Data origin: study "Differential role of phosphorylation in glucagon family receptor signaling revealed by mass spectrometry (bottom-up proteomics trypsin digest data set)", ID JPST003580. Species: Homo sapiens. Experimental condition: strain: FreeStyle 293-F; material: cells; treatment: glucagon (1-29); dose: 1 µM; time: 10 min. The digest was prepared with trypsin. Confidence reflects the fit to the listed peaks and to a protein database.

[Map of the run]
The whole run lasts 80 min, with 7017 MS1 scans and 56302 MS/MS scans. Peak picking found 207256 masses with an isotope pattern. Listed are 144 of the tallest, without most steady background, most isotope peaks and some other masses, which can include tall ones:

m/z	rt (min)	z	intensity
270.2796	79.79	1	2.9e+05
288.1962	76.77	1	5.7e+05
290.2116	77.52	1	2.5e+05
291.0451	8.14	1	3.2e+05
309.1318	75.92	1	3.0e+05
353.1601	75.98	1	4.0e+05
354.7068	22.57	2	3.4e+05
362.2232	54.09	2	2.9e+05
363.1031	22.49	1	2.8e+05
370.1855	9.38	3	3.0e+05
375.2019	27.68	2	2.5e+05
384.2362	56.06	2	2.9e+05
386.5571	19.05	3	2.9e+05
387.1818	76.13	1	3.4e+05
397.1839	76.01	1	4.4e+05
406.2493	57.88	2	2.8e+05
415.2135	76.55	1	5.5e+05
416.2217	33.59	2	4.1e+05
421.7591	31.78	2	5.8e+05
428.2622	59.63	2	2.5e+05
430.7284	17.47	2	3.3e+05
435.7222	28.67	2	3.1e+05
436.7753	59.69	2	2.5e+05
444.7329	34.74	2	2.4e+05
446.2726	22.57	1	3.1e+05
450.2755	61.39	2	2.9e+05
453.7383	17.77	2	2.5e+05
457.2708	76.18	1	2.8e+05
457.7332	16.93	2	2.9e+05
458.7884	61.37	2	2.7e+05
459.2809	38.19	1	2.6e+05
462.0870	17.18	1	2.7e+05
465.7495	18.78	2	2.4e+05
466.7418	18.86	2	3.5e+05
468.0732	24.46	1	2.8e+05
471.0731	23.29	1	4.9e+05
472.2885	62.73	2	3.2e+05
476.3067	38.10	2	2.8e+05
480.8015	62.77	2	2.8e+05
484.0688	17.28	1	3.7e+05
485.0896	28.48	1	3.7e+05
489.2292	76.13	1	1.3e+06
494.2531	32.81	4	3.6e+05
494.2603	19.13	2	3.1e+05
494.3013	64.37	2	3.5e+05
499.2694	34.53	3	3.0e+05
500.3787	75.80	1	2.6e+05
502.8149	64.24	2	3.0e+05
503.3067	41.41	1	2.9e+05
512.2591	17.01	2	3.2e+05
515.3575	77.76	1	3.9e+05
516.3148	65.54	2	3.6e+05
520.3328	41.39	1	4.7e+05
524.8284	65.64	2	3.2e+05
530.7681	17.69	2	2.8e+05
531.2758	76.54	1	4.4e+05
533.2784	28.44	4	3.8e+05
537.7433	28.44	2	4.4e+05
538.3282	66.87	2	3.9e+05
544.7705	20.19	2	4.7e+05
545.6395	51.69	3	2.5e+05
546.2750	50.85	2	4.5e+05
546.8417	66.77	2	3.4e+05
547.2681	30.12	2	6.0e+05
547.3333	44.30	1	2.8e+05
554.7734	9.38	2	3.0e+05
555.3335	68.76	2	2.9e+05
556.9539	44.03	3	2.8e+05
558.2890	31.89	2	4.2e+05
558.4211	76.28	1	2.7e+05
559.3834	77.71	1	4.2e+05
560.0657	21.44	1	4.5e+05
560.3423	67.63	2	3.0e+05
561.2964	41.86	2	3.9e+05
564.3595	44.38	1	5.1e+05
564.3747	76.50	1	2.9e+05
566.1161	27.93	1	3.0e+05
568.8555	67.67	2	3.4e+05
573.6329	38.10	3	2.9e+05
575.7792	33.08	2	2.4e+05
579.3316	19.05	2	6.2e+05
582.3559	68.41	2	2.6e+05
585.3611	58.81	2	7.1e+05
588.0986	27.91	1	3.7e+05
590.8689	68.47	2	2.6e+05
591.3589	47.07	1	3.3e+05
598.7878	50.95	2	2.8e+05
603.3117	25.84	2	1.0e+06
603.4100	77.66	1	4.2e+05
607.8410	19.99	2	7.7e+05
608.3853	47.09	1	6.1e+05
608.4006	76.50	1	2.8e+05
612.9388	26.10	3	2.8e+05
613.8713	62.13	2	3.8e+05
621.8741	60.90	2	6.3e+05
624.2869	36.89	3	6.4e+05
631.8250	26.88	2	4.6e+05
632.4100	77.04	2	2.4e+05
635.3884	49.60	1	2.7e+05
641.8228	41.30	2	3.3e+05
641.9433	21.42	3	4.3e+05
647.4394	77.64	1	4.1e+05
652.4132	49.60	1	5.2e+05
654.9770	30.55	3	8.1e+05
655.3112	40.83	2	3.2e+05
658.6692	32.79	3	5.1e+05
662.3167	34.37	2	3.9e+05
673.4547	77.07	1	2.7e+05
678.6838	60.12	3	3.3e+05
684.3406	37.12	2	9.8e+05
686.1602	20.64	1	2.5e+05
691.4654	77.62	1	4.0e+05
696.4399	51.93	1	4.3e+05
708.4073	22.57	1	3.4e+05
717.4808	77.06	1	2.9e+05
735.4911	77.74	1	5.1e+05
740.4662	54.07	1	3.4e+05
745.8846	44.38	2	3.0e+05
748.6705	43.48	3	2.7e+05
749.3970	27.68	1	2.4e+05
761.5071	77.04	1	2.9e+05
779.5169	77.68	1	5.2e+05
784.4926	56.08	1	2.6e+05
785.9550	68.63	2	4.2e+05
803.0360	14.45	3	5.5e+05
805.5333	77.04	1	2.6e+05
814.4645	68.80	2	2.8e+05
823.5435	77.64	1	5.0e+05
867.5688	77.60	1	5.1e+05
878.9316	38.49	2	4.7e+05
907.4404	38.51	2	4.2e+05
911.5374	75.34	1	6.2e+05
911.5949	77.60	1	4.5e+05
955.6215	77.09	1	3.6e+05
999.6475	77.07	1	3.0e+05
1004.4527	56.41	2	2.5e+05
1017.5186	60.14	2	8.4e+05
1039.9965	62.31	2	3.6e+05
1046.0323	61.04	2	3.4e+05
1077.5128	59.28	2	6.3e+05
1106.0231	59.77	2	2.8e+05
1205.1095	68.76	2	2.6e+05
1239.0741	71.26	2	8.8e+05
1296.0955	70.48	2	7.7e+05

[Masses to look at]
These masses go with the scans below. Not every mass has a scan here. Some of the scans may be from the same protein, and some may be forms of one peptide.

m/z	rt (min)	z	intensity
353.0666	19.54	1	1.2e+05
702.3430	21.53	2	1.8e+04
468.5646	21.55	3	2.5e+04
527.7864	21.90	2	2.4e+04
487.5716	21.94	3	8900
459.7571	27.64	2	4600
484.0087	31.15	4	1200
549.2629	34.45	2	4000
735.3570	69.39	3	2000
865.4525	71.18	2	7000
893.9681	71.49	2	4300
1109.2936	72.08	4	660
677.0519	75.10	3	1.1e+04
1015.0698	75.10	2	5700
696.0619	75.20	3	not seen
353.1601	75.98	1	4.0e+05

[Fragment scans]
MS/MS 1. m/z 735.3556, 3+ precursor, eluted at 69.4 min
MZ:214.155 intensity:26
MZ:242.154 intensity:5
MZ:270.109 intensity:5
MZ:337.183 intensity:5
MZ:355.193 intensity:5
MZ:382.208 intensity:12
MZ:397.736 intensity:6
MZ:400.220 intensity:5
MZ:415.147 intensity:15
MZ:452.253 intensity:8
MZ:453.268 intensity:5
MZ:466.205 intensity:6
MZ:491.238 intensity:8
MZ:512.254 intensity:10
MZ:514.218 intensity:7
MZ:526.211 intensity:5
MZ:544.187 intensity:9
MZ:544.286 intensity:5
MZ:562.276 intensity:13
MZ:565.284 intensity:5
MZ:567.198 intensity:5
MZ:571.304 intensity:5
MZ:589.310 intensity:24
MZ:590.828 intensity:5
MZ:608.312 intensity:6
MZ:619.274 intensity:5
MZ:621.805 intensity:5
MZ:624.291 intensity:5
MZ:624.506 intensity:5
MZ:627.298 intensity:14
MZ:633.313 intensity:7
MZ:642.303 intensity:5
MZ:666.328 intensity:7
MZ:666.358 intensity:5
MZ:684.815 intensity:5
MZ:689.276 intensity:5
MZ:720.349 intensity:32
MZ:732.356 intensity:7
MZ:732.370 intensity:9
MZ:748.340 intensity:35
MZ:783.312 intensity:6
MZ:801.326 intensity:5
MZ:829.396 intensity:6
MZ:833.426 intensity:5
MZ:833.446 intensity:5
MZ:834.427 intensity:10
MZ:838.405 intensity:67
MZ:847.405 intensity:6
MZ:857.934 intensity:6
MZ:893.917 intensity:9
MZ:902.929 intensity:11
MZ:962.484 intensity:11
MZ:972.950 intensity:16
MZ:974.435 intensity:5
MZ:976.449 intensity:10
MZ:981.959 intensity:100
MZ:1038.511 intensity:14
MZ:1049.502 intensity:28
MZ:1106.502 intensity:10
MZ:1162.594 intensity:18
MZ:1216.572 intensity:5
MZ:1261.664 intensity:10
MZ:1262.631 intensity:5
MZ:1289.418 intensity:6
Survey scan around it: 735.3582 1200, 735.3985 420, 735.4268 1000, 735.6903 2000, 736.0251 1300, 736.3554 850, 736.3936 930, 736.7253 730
Putative peptide: (cam)-AIGTEPDSDVLSEIMHSFAK (0.85)
From: Importin-5 (IPO5, O00410)
Explained peaks: a2 = 214.155, b2 = 242.154, b4-H2O = 382.208, b4 = 400.220, internal PDSD = 415.147, y4 = 452.253, internal PDSDV = 514.218, y5-H2O = 571.304, y5 = 589.310, b6-H2O = 608.312, internal PDSDVL = 627.298, y6 = 720.349, y13(2+) = 732.370, y15-H2O(2+) = 829.396, y7 = 833.426, y15(2+) = 838.405, y16-H2O(2+) = 893.917, y16(2+) = 902.929, y8 = 962.484, y18-H2O(2+) = 972.950, y18(2+) = 981.959, y19(2+) = 1038.511, y9 = 1049.502, y10 = 1162.594, y11 = 1261.664

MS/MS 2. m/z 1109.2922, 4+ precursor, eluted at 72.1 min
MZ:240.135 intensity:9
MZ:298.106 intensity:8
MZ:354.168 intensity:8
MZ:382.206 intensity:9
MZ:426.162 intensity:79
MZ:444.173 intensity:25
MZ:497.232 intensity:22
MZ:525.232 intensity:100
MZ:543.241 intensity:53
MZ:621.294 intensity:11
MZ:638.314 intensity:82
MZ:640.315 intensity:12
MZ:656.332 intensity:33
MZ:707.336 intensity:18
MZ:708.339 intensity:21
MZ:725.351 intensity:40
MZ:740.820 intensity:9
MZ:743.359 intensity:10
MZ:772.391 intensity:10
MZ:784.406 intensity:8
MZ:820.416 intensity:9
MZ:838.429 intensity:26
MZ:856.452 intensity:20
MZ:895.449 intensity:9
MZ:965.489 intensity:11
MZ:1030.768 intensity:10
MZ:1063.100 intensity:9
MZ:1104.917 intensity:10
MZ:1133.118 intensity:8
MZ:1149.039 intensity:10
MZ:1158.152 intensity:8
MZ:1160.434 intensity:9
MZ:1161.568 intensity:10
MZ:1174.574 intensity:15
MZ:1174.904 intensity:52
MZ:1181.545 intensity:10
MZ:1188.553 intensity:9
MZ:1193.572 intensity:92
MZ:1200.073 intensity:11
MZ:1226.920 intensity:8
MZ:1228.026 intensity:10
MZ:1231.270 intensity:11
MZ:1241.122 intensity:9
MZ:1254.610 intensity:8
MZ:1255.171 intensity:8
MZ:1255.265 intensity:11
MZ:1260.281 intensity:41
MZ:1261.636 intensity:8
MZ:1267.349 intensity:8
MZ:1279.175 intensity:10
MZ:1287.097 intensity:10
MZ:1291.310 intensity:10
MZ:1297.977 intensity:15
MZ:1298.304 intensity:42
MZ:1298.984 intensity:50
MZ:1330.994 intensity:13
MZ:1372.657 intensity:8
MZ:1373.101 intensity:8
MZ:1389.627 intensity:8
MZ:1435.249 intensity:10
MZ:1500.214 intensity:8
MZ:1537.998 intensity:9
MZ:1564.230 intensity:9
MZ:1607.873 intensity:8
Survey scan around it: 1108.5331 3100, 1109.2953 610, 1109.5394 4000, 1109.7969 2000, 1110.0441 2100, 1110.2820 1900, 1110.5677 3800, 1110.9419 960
Putative peptide: (cam)-EEQVISLGPQVAEGENVFGVC(cam)HIFASFNDTFVHVTDLSGK (0.15) or EE(cam)QVISLGPQVAEGENVFGVC(cam)HIFASFNDTFVHVTDLSGK (0.10) or E(cam)EQVISLGPQVAEGENVFGVC(cam)HIFASFNDTFVHVTDLSGK (0.10)
The peaks do not settle the modification site.
From: Small ribosomal subunit protein uS11 (RPS14, P62263), if the peptide is right
Explained peaks under the best match: b2-H2O = 298.106, b3-H2O = 426.162, b3 = 444.173, b4-H2O = 525.232, b4 = 543.241, b5-H2O = 638.314, b5 = 656.332, y13-NH3(2+) = 708.339, b6-H2O = 725.351, b6 = 743.359, b7-H2O = 838.429, b7 = 856.452, b8-H2O = 895.449, y32(3+) = 1174.574, y32(3+) M+1 = 1174.904, y33(3+) = 1193.572, y34(3+) = 1231.270, y35(3+) = 1260.281, y36(3+) = 1297.977, y36(3+) M+1 = 1298.304, y37(3+) = 1330.994

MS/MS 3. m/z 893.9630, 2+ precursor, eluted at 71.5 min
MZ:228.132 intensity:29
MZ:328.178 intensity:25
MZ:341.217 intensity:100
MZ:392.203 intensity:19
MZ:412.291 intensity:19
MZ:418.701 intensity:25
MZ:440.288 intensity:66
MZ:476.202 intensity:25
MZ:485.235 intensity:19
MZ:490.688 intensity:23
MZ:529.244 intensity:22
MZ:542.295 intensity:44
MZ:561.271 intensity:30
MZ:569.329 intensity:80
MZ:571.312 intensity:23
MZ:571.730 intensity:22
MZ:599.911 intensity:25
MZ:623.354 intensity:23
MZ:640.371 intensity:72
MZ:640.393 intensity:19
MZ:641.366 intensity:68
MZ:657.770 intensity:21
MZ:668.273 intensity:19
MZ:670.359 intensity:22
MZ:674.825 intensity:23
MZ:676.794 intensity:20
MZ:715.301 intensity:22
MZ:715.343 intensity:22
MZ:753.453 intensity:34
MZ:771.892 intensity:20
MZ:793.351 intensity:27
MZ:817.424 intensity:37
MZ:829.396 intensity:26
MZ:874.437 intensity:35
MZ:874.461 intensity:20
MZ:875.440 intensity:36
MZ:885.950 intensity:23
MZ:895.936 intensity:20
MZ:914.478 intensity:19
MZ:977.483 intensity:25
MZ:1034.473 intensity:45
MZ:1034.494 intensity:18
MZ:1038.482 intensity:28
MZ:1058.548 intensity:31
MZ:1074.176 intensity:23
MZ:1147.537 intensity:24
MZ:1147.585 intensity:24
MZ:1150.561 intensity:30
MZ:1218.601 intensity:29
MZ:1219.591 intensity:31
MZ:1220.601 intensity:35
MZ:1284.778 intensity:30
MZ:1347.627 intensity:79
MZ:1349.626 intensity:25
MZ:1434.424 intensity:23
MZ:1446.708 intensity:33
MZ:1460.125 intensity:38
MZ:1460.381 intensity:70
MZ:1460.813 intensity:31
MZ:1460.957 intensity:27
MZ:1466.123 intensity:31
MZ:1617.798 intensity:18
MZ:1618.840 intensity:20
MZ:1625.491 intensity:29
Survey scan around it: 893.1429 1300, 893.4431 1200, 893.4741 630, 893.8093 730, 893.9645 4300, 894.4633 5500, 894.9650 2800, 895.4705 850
Putative peptide: (cam)-IGLVEALC(cam)GFQFTFK (0.75)
From: DnaJ homolog subfamily A member 2 (DNAJA2, O60884), if the peptide is right
Explained peaks: b2 = 228.132, b3 = 341.217, a4 = 412.291, b4 = 440.288, y4 = 542.295, b5 = 569.329, b6 = 640.371, y5 = 670.359, y12-NH3(2+) = 715.343, b7 = 753.453, y13-NH3(2+) = 771.892, y6 = 817.424, y7 = 874.437, y7 M+1 = 875.440, y8 = 1034.473, y10 = 1218.601, y11 = 1347.627, y12 = 1446.708

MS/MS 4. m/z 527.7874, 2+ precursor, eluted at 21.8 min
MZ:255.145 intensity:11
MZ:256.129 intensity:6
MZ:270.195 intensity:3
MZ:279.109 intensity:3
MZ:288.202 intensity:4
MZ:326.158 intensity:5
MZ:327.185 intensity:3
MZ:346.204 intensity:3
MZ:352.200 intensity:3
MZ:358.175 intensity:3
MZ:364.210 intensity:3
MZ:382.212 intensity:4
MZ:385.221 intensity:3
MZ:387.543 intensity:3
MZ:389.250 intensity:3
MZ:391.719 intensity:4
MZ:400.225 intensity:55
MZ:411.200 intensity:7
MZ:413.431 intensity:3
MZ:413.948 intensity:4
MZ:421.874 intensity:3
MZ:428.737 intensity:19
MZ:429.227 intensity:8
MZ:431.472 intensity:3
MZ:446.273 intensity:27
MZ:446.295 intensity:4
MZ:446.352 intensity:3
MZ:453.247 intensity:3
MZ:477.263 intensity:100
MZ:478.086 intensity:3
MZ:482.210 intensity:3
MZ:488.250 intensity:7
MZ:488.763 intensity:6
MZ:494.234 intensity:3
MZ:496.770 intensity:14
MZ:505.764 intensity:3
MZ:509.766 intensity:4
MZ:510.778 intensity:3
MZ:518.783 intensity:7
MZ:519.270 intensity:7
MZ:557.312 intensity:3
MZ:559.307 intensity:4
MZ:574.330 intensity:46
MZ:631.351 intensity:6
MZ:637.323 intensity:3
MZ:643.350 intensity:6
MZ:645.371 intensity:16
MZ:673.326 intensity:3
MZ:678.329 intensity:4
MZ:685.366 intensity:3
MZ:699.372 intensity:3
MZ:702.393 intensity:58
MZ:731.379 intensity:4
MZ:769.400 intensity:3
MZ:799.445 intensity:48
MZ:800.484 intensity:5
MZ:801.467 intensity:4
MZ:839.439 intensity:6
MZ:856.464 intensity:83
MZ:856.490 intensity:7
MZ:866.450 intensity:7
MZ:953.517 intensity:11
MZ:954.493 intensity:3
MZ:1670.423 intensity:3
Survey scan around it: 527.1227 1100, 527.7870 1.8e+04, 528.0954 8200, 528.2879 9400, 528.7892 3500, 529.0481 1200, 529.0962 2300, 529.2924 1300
Putative peptide: TPGPGAQSALR (0.99)
From: Small ribosomal subunit protein uS11 (RPS14, P62263)
Explained peaks: b3 = 256.129, y2-H2O = 270.195, y2 = 288.202, internal AQSA = 358.175, y8(2+) = 400.225, y9(2+) = 428.737, y4 = 446.273, y10(2+) = 477.263, p-H2O(2+) = 518.783, p-NH3(2+) = 519.270, y5-NH3 = 557.312, y5 = 574.330, y6 = 645.371, b8-H2O = 678.329, y7-NH3 = 685.366, y7 = 702.393, y8 = 799.445, y9-NH3 = 839.439, y9 = 856.464, y10 = 953.517

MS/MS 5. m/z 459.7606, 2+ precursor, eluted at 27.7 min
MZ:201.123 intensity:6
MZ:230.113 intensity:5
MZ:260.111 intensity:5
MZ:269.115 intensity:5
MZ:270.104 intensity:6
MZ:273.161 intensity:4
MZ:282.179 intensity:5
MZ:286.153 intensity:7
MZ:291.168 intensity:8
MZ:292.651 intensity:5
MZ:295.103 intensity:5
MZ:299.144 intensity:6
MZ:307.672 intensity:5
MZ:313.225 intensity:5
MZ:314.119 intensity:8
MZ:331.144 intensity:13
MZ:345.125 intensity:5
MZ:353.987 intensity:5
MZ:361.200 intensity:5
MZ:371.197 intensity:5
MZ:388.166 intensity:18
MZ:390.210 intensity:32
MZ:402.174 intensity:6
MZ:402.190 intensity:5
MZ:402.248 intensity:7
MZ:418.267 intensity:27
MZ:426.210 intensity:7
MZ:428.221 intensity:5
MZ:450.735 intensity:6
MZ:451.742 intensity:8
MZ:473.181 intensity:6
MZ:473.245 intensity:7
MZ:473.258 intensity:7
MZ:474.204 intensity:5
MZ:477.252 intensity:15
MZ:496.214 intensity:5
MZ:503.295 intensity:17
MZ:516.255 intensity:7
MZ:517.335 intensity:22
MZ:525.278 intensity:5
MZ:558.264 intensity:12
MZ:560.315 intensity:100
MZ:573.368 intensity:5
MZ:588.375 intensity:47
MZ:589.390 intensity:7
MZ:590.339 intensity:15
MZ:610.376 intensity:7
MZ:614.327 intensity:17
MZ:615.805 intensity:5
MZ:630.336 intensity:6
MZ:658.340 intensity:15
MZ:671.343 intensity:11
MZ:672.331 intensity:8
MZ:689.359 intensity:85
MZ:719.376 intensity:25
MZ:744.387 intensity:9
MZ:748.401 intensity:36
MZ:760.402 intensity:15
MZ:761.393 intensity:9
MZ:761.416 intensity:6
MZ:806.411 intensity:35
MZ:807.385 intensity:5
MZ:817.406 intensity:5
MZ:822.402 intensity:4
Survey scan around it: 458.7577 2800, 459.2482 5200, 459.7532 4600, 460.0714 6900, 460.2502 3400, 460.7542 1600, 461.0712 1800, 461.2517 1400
Putative peptide: (cam)-IC(cam)AVGITK (0.80)
From: Exportin-2 (CSE1L, P55060), if the peptide is right
Explained peaks: y4-NH3(2+) = 201.123, b2 = 331.144, internal C(cam)AVG = 388.166, b3 = 402.174, y4 = 418.267, y5 = 517.335, b5 = 558.264, y6 = 588.375, b6 = 671.343, y7 = 748.401

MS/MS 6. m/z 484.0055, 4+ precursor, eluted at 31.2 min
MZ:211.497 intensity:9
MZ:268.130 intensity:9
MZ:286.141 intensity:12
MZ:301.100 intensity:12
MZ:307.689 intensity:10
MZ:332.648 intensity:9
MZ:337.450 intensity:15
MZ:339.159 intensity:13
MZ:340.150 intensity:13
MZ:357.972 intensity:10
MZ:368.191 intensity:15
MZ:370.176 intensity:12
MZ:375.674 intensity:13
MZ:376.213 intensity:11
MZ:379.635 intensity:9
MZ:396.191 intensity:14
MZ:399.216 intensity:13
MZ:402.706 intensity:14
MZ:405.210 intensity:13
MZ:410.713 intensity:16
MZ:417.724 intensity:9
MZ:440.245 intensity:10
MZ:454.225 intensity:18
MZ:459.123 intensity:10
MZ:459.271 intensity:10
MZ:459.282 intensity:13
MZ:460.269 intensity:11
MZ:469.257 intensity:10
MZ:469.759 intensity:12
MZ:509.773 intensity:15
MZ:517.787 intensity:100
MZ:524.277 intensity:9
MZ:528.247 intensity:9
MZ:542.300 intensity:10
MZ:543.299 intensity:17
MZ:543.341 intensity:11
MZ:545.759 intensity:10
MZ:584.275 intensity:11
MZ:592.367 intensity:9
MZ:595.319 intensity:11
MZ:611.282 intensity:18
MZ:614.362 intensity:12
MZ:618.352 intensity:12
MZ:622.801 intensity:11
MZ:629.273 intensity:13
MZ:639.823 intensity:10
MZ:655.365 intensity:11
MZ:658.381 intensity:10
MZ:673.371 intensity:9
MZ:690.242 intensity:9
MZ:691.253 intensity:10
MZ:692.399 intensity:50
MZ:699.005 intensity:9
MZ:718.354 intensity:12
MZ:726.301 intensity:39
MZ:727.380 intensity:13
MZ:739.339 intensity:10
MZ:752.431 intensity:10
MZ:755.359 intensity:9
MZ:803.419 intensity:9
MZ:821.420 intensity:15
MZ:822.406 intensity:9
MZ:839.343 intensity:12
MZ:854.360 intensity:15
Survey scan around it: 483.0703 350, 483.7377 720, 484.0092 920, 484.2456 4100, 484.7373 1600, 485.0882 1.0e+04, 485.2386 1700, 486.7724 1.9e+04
Putative peptide: (cam)-KPTSALDEPVSHWRPR (0.25)
From: Lipid scramblase CLPTM1L (CLPTM1L, Q96KA5), if the peptide is right
Explained peaks: internal PTS-H2O = 268.130, internal PTS = 286.141, y5(2+) = 376.213, y6-H2O(2+) = 410.713, internal WRP = 440.245, b4-NH3 = 454.225, y7(2+) = 469.257, y8(2+) = 517.787, b5-H2O = 524.277, b5 = 542.300, y4 = 614.362, y10(2+) = 639.823, b6 = 655.365, y6-NH3 = 821.420, b14-H2O(2+) = 822.406

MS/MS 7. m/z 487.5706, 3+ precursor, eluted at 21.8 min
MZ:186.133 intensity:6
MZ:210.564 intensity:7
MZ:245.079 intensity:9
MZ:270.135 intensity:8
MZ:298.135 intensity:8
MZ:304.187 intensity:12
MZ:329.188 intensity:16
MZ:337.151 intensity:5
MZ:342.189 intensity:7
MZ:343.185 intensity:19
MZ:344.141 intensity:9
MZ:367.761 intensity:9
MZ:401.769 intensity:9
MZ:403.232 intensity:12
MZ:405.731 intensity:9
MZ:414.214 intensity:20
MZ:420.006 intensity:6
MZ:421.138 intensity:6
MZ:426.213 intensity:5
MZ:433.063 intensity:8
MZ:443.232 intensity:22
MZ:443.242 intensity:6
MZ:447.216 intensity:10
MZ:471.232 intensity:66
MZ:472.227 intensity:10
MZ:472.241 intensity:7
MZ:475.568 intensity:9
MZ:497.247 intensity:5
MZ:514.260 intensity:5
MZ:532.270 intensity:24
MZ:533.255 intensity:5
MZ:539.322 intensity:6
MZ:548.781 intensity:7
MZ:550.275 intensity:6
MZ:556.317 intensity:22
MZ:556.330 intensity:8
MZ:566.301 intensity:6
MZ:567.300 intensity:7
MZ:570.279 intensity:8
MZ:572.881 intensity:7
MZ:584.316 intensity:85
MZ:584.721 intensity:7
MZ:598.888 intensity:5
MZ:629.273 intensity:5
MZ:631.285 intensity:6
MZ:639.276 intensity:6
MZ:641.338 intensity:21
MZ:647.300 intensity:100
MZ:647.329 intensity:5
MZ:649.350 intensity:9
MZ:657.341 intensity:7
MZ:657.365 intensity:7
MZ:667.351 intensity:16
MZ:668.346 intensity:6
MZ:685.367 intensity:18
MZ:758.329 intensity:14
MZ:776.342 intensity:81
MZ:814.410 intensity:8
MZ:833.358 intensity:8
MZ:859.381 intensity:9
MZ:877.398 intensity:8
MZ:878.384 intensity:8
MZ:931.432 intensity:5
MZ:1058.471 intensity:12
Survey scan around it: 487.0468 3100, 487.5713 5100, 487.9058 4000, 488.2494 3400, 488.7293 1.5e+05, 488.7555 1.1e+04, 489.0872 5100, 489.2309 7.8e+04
Putative peptide: (cam)-RAGELTEDEVER (0.60)
From: Small ribosomal subunit protein uS13 (RPS18, P62269), if the peptide is right
Explained peaks: a1 = 186.133, internal ED = 245.079, b3 = 342.189, b6(2+) = 343.185, y3 = 403.232, b4 = 471.232, y4-H2O = 514.260, y4 = 532.270, a5 = 556.317, b5-H2O = 566.301, b5-NH3 = 567.300, b10-H2O(2+) = 570.279, b5 = 584.316, y5 = 647.300, a6 = 657.365, b6-H2O = 667.351, b6-NH3 = 668.346, b6 = 685.367, y6-H2O = 758.329, y6 = 776.342, b7 = 814.410, y7-H2O = 859.381, y7 = 877.398, b9 = 1058.471

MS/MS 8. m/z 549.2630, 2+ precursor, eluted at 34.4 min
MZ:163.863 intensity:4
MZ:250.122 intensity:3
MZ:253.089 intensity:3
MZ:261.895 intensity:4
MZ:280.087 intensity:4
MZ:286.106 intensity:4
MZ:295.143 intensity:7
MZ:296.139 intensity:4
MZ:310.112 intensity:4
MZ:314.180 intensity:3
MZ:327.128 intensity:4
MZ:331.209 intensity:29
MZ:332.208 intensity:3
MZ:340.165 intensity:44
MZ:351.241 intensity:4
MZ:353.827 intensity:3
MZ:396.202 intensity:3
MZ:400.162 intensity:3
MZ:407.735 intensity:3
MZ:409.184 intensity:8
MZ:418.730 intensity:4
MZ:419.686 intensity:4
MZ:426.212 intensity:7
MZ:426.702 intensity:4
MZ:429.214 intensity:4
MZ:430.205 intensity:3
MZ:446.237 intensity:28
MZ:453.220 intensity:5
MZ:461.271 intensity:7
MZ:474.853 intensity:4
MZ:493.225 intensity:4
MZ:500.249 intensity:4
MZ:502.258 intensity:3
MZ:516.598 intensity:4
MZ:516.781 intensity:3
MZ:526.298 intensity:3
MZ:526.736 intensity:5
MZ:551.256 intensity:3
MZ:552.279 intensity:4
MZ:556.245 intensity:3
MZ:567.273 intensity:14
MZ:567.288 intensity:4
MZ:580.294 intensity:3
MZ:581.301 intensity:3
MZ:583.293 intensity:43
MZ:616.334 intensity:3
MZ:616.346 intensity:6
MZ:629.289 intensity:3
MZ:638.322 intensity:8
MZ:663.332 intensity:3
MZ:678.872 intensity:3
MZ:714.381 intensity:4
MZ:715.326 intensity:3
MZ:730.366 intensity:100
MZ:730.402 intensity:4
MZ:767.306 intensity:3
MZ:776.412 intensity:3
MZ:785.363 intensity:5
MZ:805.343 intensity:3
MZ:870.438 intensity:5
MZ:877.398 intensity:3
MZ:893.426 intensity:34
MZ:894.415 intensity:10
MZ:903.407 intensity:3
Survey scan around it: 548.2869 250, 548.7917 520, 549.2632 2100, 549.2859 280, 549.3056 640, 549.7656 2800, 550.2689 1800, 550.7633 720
Putative peptide: (cam)-FYFHDGVR (0.85)
From: Importin-5 (IPO5, O00410)
Explained peaks: internal HDG = 310.112, y3-NH3 = 314.180, y3 = 331.209, a2 = 340.165, internal FHD = 400.162, internal HDGV = 409.184, y4-NH3 = 429.214, y4 = 446.237, y5 = 583.293, y6 = 730.366, b5 = 767.306, y7 = 893.426

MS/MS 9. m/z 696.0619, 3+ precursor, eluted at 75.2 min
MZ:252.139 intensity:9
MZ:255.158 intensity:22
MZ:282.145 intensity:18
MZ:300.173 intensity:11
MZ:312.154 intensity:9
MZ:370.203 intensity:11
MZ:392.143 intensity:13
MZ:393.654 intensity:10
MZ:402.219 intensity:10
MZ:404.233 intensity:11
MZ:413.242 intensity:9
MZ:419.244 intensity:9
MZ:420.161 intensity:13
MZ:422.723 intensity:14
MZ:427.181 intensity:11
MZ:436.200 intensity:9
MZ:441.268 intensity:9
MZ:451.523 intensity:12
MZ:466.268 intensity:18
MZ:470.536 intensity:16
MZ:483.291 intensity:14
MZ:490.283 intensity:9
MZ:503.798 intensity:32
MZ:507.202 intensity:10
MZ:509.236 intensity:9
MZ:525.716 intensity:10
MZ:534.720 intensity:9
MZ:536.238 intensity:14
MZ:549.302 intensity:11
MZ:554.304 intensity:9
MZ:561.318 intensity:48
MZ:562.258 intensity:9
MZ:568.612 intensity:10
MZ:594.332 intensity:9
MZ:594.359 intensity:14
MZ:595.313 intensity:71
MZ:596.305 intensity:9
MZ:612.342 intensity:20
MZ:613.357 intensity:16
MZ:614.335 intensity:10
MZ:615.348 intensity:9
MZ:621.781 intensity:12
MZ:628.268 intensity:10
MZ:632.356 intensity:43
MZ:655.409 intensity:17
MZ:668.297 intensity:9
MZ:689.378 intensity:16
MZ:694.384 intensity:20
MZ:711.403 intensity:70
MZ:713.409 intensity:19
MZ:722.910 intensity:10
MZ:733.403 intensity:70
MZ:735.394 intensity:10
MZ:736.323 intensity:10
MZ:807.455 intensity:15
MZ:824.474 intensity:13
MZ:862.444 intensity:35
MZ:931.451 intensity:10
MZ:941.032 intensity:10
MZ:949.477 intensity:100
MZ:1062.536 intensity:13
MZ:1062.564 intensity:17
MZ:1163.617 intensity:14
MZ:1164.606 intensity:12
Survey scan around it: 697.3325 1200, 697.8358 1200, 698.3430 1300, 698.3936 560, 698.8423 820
Putative peptide: (cam)-QLALEVIVTLSETAAAMLR (0.65)
From: Importin-5 (IPO5, O00410), if the peptide is right
Explained peaks: b2-NH3 = 282.145, b3 = 370.203, y3-NH3 = 402.219, internal ALEV = 413.242, y3 = 419.244, y8-H2O(2+) = 422.723, internal EVIV = 441.268, b4-NH3 = 466.268, b4 = 483.291, y4 = 490.283, y5 = 561.318, b5-H2O = 594.332, b5-NH3 = 595.313, b5 = 612.342, y6 = 632.356, b6-NH3 = 694.384, b6 = 711.403, y7 = 733.403, b7-NH3 = 807.455, y8 = 862.444, y9 = 949.477, y10 = 1062.564, y11 = 1163.617

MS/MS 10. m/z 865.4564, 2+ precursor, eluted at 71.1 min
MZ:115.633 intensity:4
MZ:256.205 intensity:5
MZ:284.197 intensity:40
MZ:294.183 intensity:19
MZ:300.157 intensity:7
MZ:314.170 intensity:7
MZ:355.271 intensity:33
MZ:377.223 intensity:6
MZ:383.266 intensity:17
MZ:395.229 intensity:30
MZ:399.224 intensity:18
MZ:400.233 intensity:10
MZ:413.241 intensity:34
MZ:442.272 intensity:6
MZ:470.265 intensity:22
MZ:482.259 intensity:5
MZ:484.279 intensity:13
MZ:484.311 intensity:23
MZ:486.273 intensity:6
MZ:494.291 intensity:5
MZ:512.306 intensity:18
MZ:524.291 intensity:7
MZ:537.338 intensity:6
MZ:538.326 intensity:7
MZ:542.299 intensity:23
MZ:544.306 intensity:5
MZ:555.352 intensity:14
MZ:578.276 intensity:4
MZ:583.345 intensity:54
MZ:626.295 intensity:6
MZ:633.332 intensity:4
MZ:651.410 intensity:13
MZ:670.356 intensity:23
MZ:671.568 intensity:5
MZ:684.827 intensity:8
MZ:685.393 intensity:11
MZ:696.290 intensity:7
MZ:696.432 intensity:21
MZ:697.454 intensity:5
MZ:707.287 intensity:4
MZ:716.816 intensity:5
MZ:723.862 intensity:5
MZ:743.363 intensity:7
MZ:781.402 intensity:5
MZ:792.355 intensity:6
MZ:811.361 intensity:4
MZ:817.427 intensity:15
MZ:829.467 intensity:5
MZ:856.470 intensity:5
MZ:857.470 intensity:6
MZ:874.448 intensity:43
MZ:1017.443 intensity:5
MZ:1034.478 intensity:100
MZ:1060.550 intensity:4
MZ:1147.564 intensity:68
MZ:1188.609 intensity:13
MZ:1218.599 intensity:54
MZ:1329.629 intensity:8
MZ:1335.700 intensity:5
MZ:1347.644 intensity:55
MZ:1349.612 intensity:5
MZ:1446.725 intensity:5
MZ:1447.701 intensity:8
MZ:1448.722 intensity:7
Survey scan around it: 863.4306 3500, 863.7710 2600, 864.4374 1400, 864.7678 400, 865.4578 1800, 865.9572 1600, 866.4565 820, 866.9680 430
Putative peptide: IGLVEALC(cam)GFQFTFK (0.99)
From: DnaJ homolog subfamily A member 2 (DNAJA2, O60884)
Explained peaks: a3 = 256.205, b3 = 284.197, y2 = 294.183, internal VEA = 300.157, internal EAL = 314.170, a4 = 355.271, y3-H2O = 377.223, b4 = 383.266, y3 = 395.229, internal GLVE = 399.224, internal LVEA = 413.241, a5 = 484.311, b5-H2O = 494.291, b5 = 512.306, y4-H2O = 524.291, y4 = 542.299, a6 = 555.352, b6 = 583.345, y5 = 670.356, b7 = 696.432, y12(2+) = 723.862, y6 = 817.427, b8 = 856.470, y7 = 874.448, y8-NH3 = 1017.443, y8 = 1034.478, b10 = 1060.550, y9 = 1147.564, b11 = 1188.609, y10 = 1218.599, y11-H2O = 1329.629, y11 = 1347.644, y12 = 1446.725

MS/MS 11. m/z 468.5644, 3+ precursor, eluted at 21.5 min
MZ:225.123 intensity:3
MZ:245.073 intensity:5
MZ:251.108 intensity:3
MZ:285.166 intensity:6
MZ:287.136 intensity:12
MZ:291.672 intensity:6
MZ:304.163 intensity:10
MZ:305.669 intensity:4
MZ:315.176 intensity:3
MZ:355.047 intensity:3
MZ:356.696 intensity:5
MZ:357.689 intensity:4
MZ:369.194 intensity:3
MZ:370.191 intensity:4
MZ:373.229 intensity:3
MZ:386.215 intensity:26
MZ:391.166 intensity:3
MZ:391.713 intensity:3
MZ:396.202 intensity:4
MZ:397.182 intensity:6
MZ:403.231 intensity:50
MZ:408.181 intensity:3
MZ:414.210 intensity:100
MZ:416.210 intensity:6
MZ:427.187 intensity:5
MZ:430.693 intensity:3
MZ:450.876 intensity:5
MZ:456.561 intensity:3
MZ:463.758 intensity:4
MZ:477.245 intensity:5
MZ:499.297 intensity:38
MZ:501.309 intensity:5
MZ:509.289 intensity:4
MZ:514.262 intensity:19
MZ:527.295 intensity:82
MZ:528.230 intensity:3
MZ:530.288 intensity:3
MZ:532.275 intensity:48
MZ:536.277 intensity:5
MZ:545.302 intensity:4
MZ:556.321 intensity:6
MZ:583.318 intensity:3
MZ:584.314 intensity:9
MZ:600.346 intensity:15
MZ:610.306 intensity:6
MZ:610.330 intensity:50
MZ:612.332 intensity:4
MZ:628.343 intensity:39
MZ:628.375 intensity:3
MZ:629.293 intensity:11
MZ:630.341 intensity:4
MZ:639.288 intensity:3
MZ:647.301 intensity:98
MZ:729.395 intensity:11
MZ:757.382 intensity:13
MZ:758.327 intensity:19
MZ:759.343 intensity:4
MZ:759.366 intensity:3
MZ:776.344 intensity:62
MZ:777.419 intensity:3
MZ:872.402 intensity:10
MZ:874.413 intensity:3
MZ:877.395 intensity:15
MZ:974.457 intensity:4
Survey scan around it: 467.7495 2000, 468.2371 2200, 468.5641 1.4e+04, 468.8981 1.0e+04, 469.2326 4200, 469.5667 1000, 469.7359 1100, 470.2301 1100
Putative peptide: RAGELTEDEVER (0.99)
From: Small ribosomal subunit protein uS13 (RPS18, P62269)
Explained peaks: b3 = 285.166, y2-NH3 = 287.136, y2 = 304.163, b6-H2O(2+) = 305.669, b7-H2O(2+) = 370.191, a4 = 386.215, b4-H2O = 396.202, b4-NH3 = 397.182, y3 = 403.231, b4 = 414.210, a5 = 499.297, b5-H2O = 509.289, y4-H2O = 514.262, b5 = 527.295, y4 = 532.275, a6 = 600.346, b6-H2O = 610.330, b6 = 628.343, y5-H2O = 629.293, y5 = 647.301, a7 = 729.395, b7 = 757.382, y6-H2O = 758.327, y6 = 776.344, y7 = 877.395

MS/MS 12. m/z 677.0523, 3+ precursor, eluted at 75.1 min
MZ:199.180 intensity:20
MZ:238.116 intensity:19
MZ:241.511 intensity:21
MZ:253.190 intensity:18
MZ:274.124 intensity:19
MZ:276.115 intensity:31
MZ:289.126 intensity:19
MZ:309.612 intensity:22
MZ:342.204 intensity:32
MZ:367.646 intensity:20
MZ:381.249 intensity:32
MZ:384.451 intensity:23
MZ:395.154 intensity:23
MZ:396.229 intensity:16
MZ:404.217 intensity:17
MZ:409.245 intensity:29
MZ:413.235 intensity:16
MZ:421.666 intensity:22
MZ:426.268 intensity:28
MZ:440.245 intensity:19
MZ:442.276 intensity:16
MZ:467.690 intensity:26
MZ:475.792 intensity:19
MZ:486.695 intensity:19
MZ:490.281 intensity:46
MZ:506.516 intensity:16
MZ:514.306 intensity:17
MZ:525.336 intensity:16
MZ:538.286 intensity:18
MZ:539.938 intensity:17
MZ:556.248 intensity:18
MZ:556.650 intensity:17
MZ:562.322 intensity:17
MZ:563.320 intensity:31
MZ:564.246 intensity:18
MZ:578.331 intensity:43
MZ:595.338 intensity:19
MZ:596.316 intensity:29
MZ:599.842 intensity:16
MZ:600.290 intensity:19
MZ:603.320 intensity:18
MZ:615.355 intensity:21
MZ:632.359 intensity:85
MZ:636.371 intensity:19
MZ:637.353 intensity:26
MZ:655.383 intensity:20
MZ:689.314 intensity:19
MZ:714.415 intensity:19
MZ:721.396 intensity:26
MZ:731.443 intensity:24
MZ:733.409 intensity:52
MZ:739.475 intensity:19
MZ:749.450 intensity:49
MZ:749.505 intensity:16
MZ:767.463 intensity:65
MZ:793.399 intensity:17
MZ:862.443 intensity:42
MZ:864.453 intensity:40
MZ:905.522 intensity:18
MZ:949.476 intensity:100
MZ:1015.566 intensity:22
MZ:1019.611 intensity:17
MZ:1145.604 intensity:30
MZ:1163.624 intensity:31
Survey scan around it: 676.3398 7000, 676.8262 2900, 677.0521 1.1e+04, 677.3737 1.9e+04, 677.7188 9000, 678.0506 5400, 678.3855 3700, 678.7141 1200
Putative peptide: QLALEVIVTLSETAAAMLR (0.90)
From: Importin-5 (IPO5, O00410)
Explained peaks: internal AAM = 274.124, internal LEV = 342.204, b4-NH3 = 409.245, b4 = 426.268, y4 = 490.281, b5-NH3 = 538.286, y6 = 632.359, b6-H2O = 636.371, b6-NH3 = 637.353, y7 = 733.409, a7 = 739.475, b7-H2O = 749.450, b7 = 767.463, y8 = 862.443, y9 = 949.476, y11-H2O = 1145.604, y11 = 1163.624

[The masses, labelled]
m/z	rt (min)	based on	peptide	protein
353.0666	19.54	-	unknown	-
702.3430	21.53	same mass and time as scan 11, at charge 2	RAGELTEDEVER	RPS18
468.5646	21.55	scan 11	RAGELTEDEVER	RPS18
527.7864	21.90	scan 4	TPGPGAQSALR	RPS14
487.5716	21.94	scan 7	(cam)-RAGELTEDEVER (uncertain)	RPS18, if the peptide is right
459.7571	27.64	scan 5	(cam)-IC(cam)AVGITK (uncertain)	CSE1L, if the peptide is right
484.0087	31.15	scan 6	(cam)-KPTSALDEPVSHWRPR (only a guess)	CLPTM1L, if the peptide is right
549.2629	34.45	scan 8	(cam)-FYFHDGVR	IPO5
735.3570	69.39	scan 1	(cam)-AIGTEPDSDVLSEIMHSFAK	IPO5
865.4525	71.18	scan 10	IGLVEALC(cam)GFQFTFK	DNAJA2
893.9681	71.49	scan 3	(cam)-IGLVEALC(cam)GFQFTFK (uncertain)	DNAJA2, if the peptide is right
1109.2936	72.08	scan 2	(cam)-EEQVISLGPQVAEGENVFGVC(cam)HIFASFNDTFVHVTDLSGK (only a guess)	RPS14, if the peptide is right
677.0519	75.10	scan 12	QLALEVIVTLSETAAAMLR	IPO5
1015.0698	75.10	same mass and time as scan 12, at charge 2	QLALEVIVTLSETAAAMLR	IPO5
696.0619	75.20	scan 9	(cam)-QLALEVIVTLSETAAAMLR (uncertain)	IPO5, if the peptide is right
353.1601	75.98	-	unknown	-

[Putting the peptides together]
- Scans 1, 8 and 12: 3 peptides of Importin-5 (IPO5, O00410). These scans cover residues 277-295, 713-720 and 756-775 of its 1097 residues. Scan 9 may belong here too.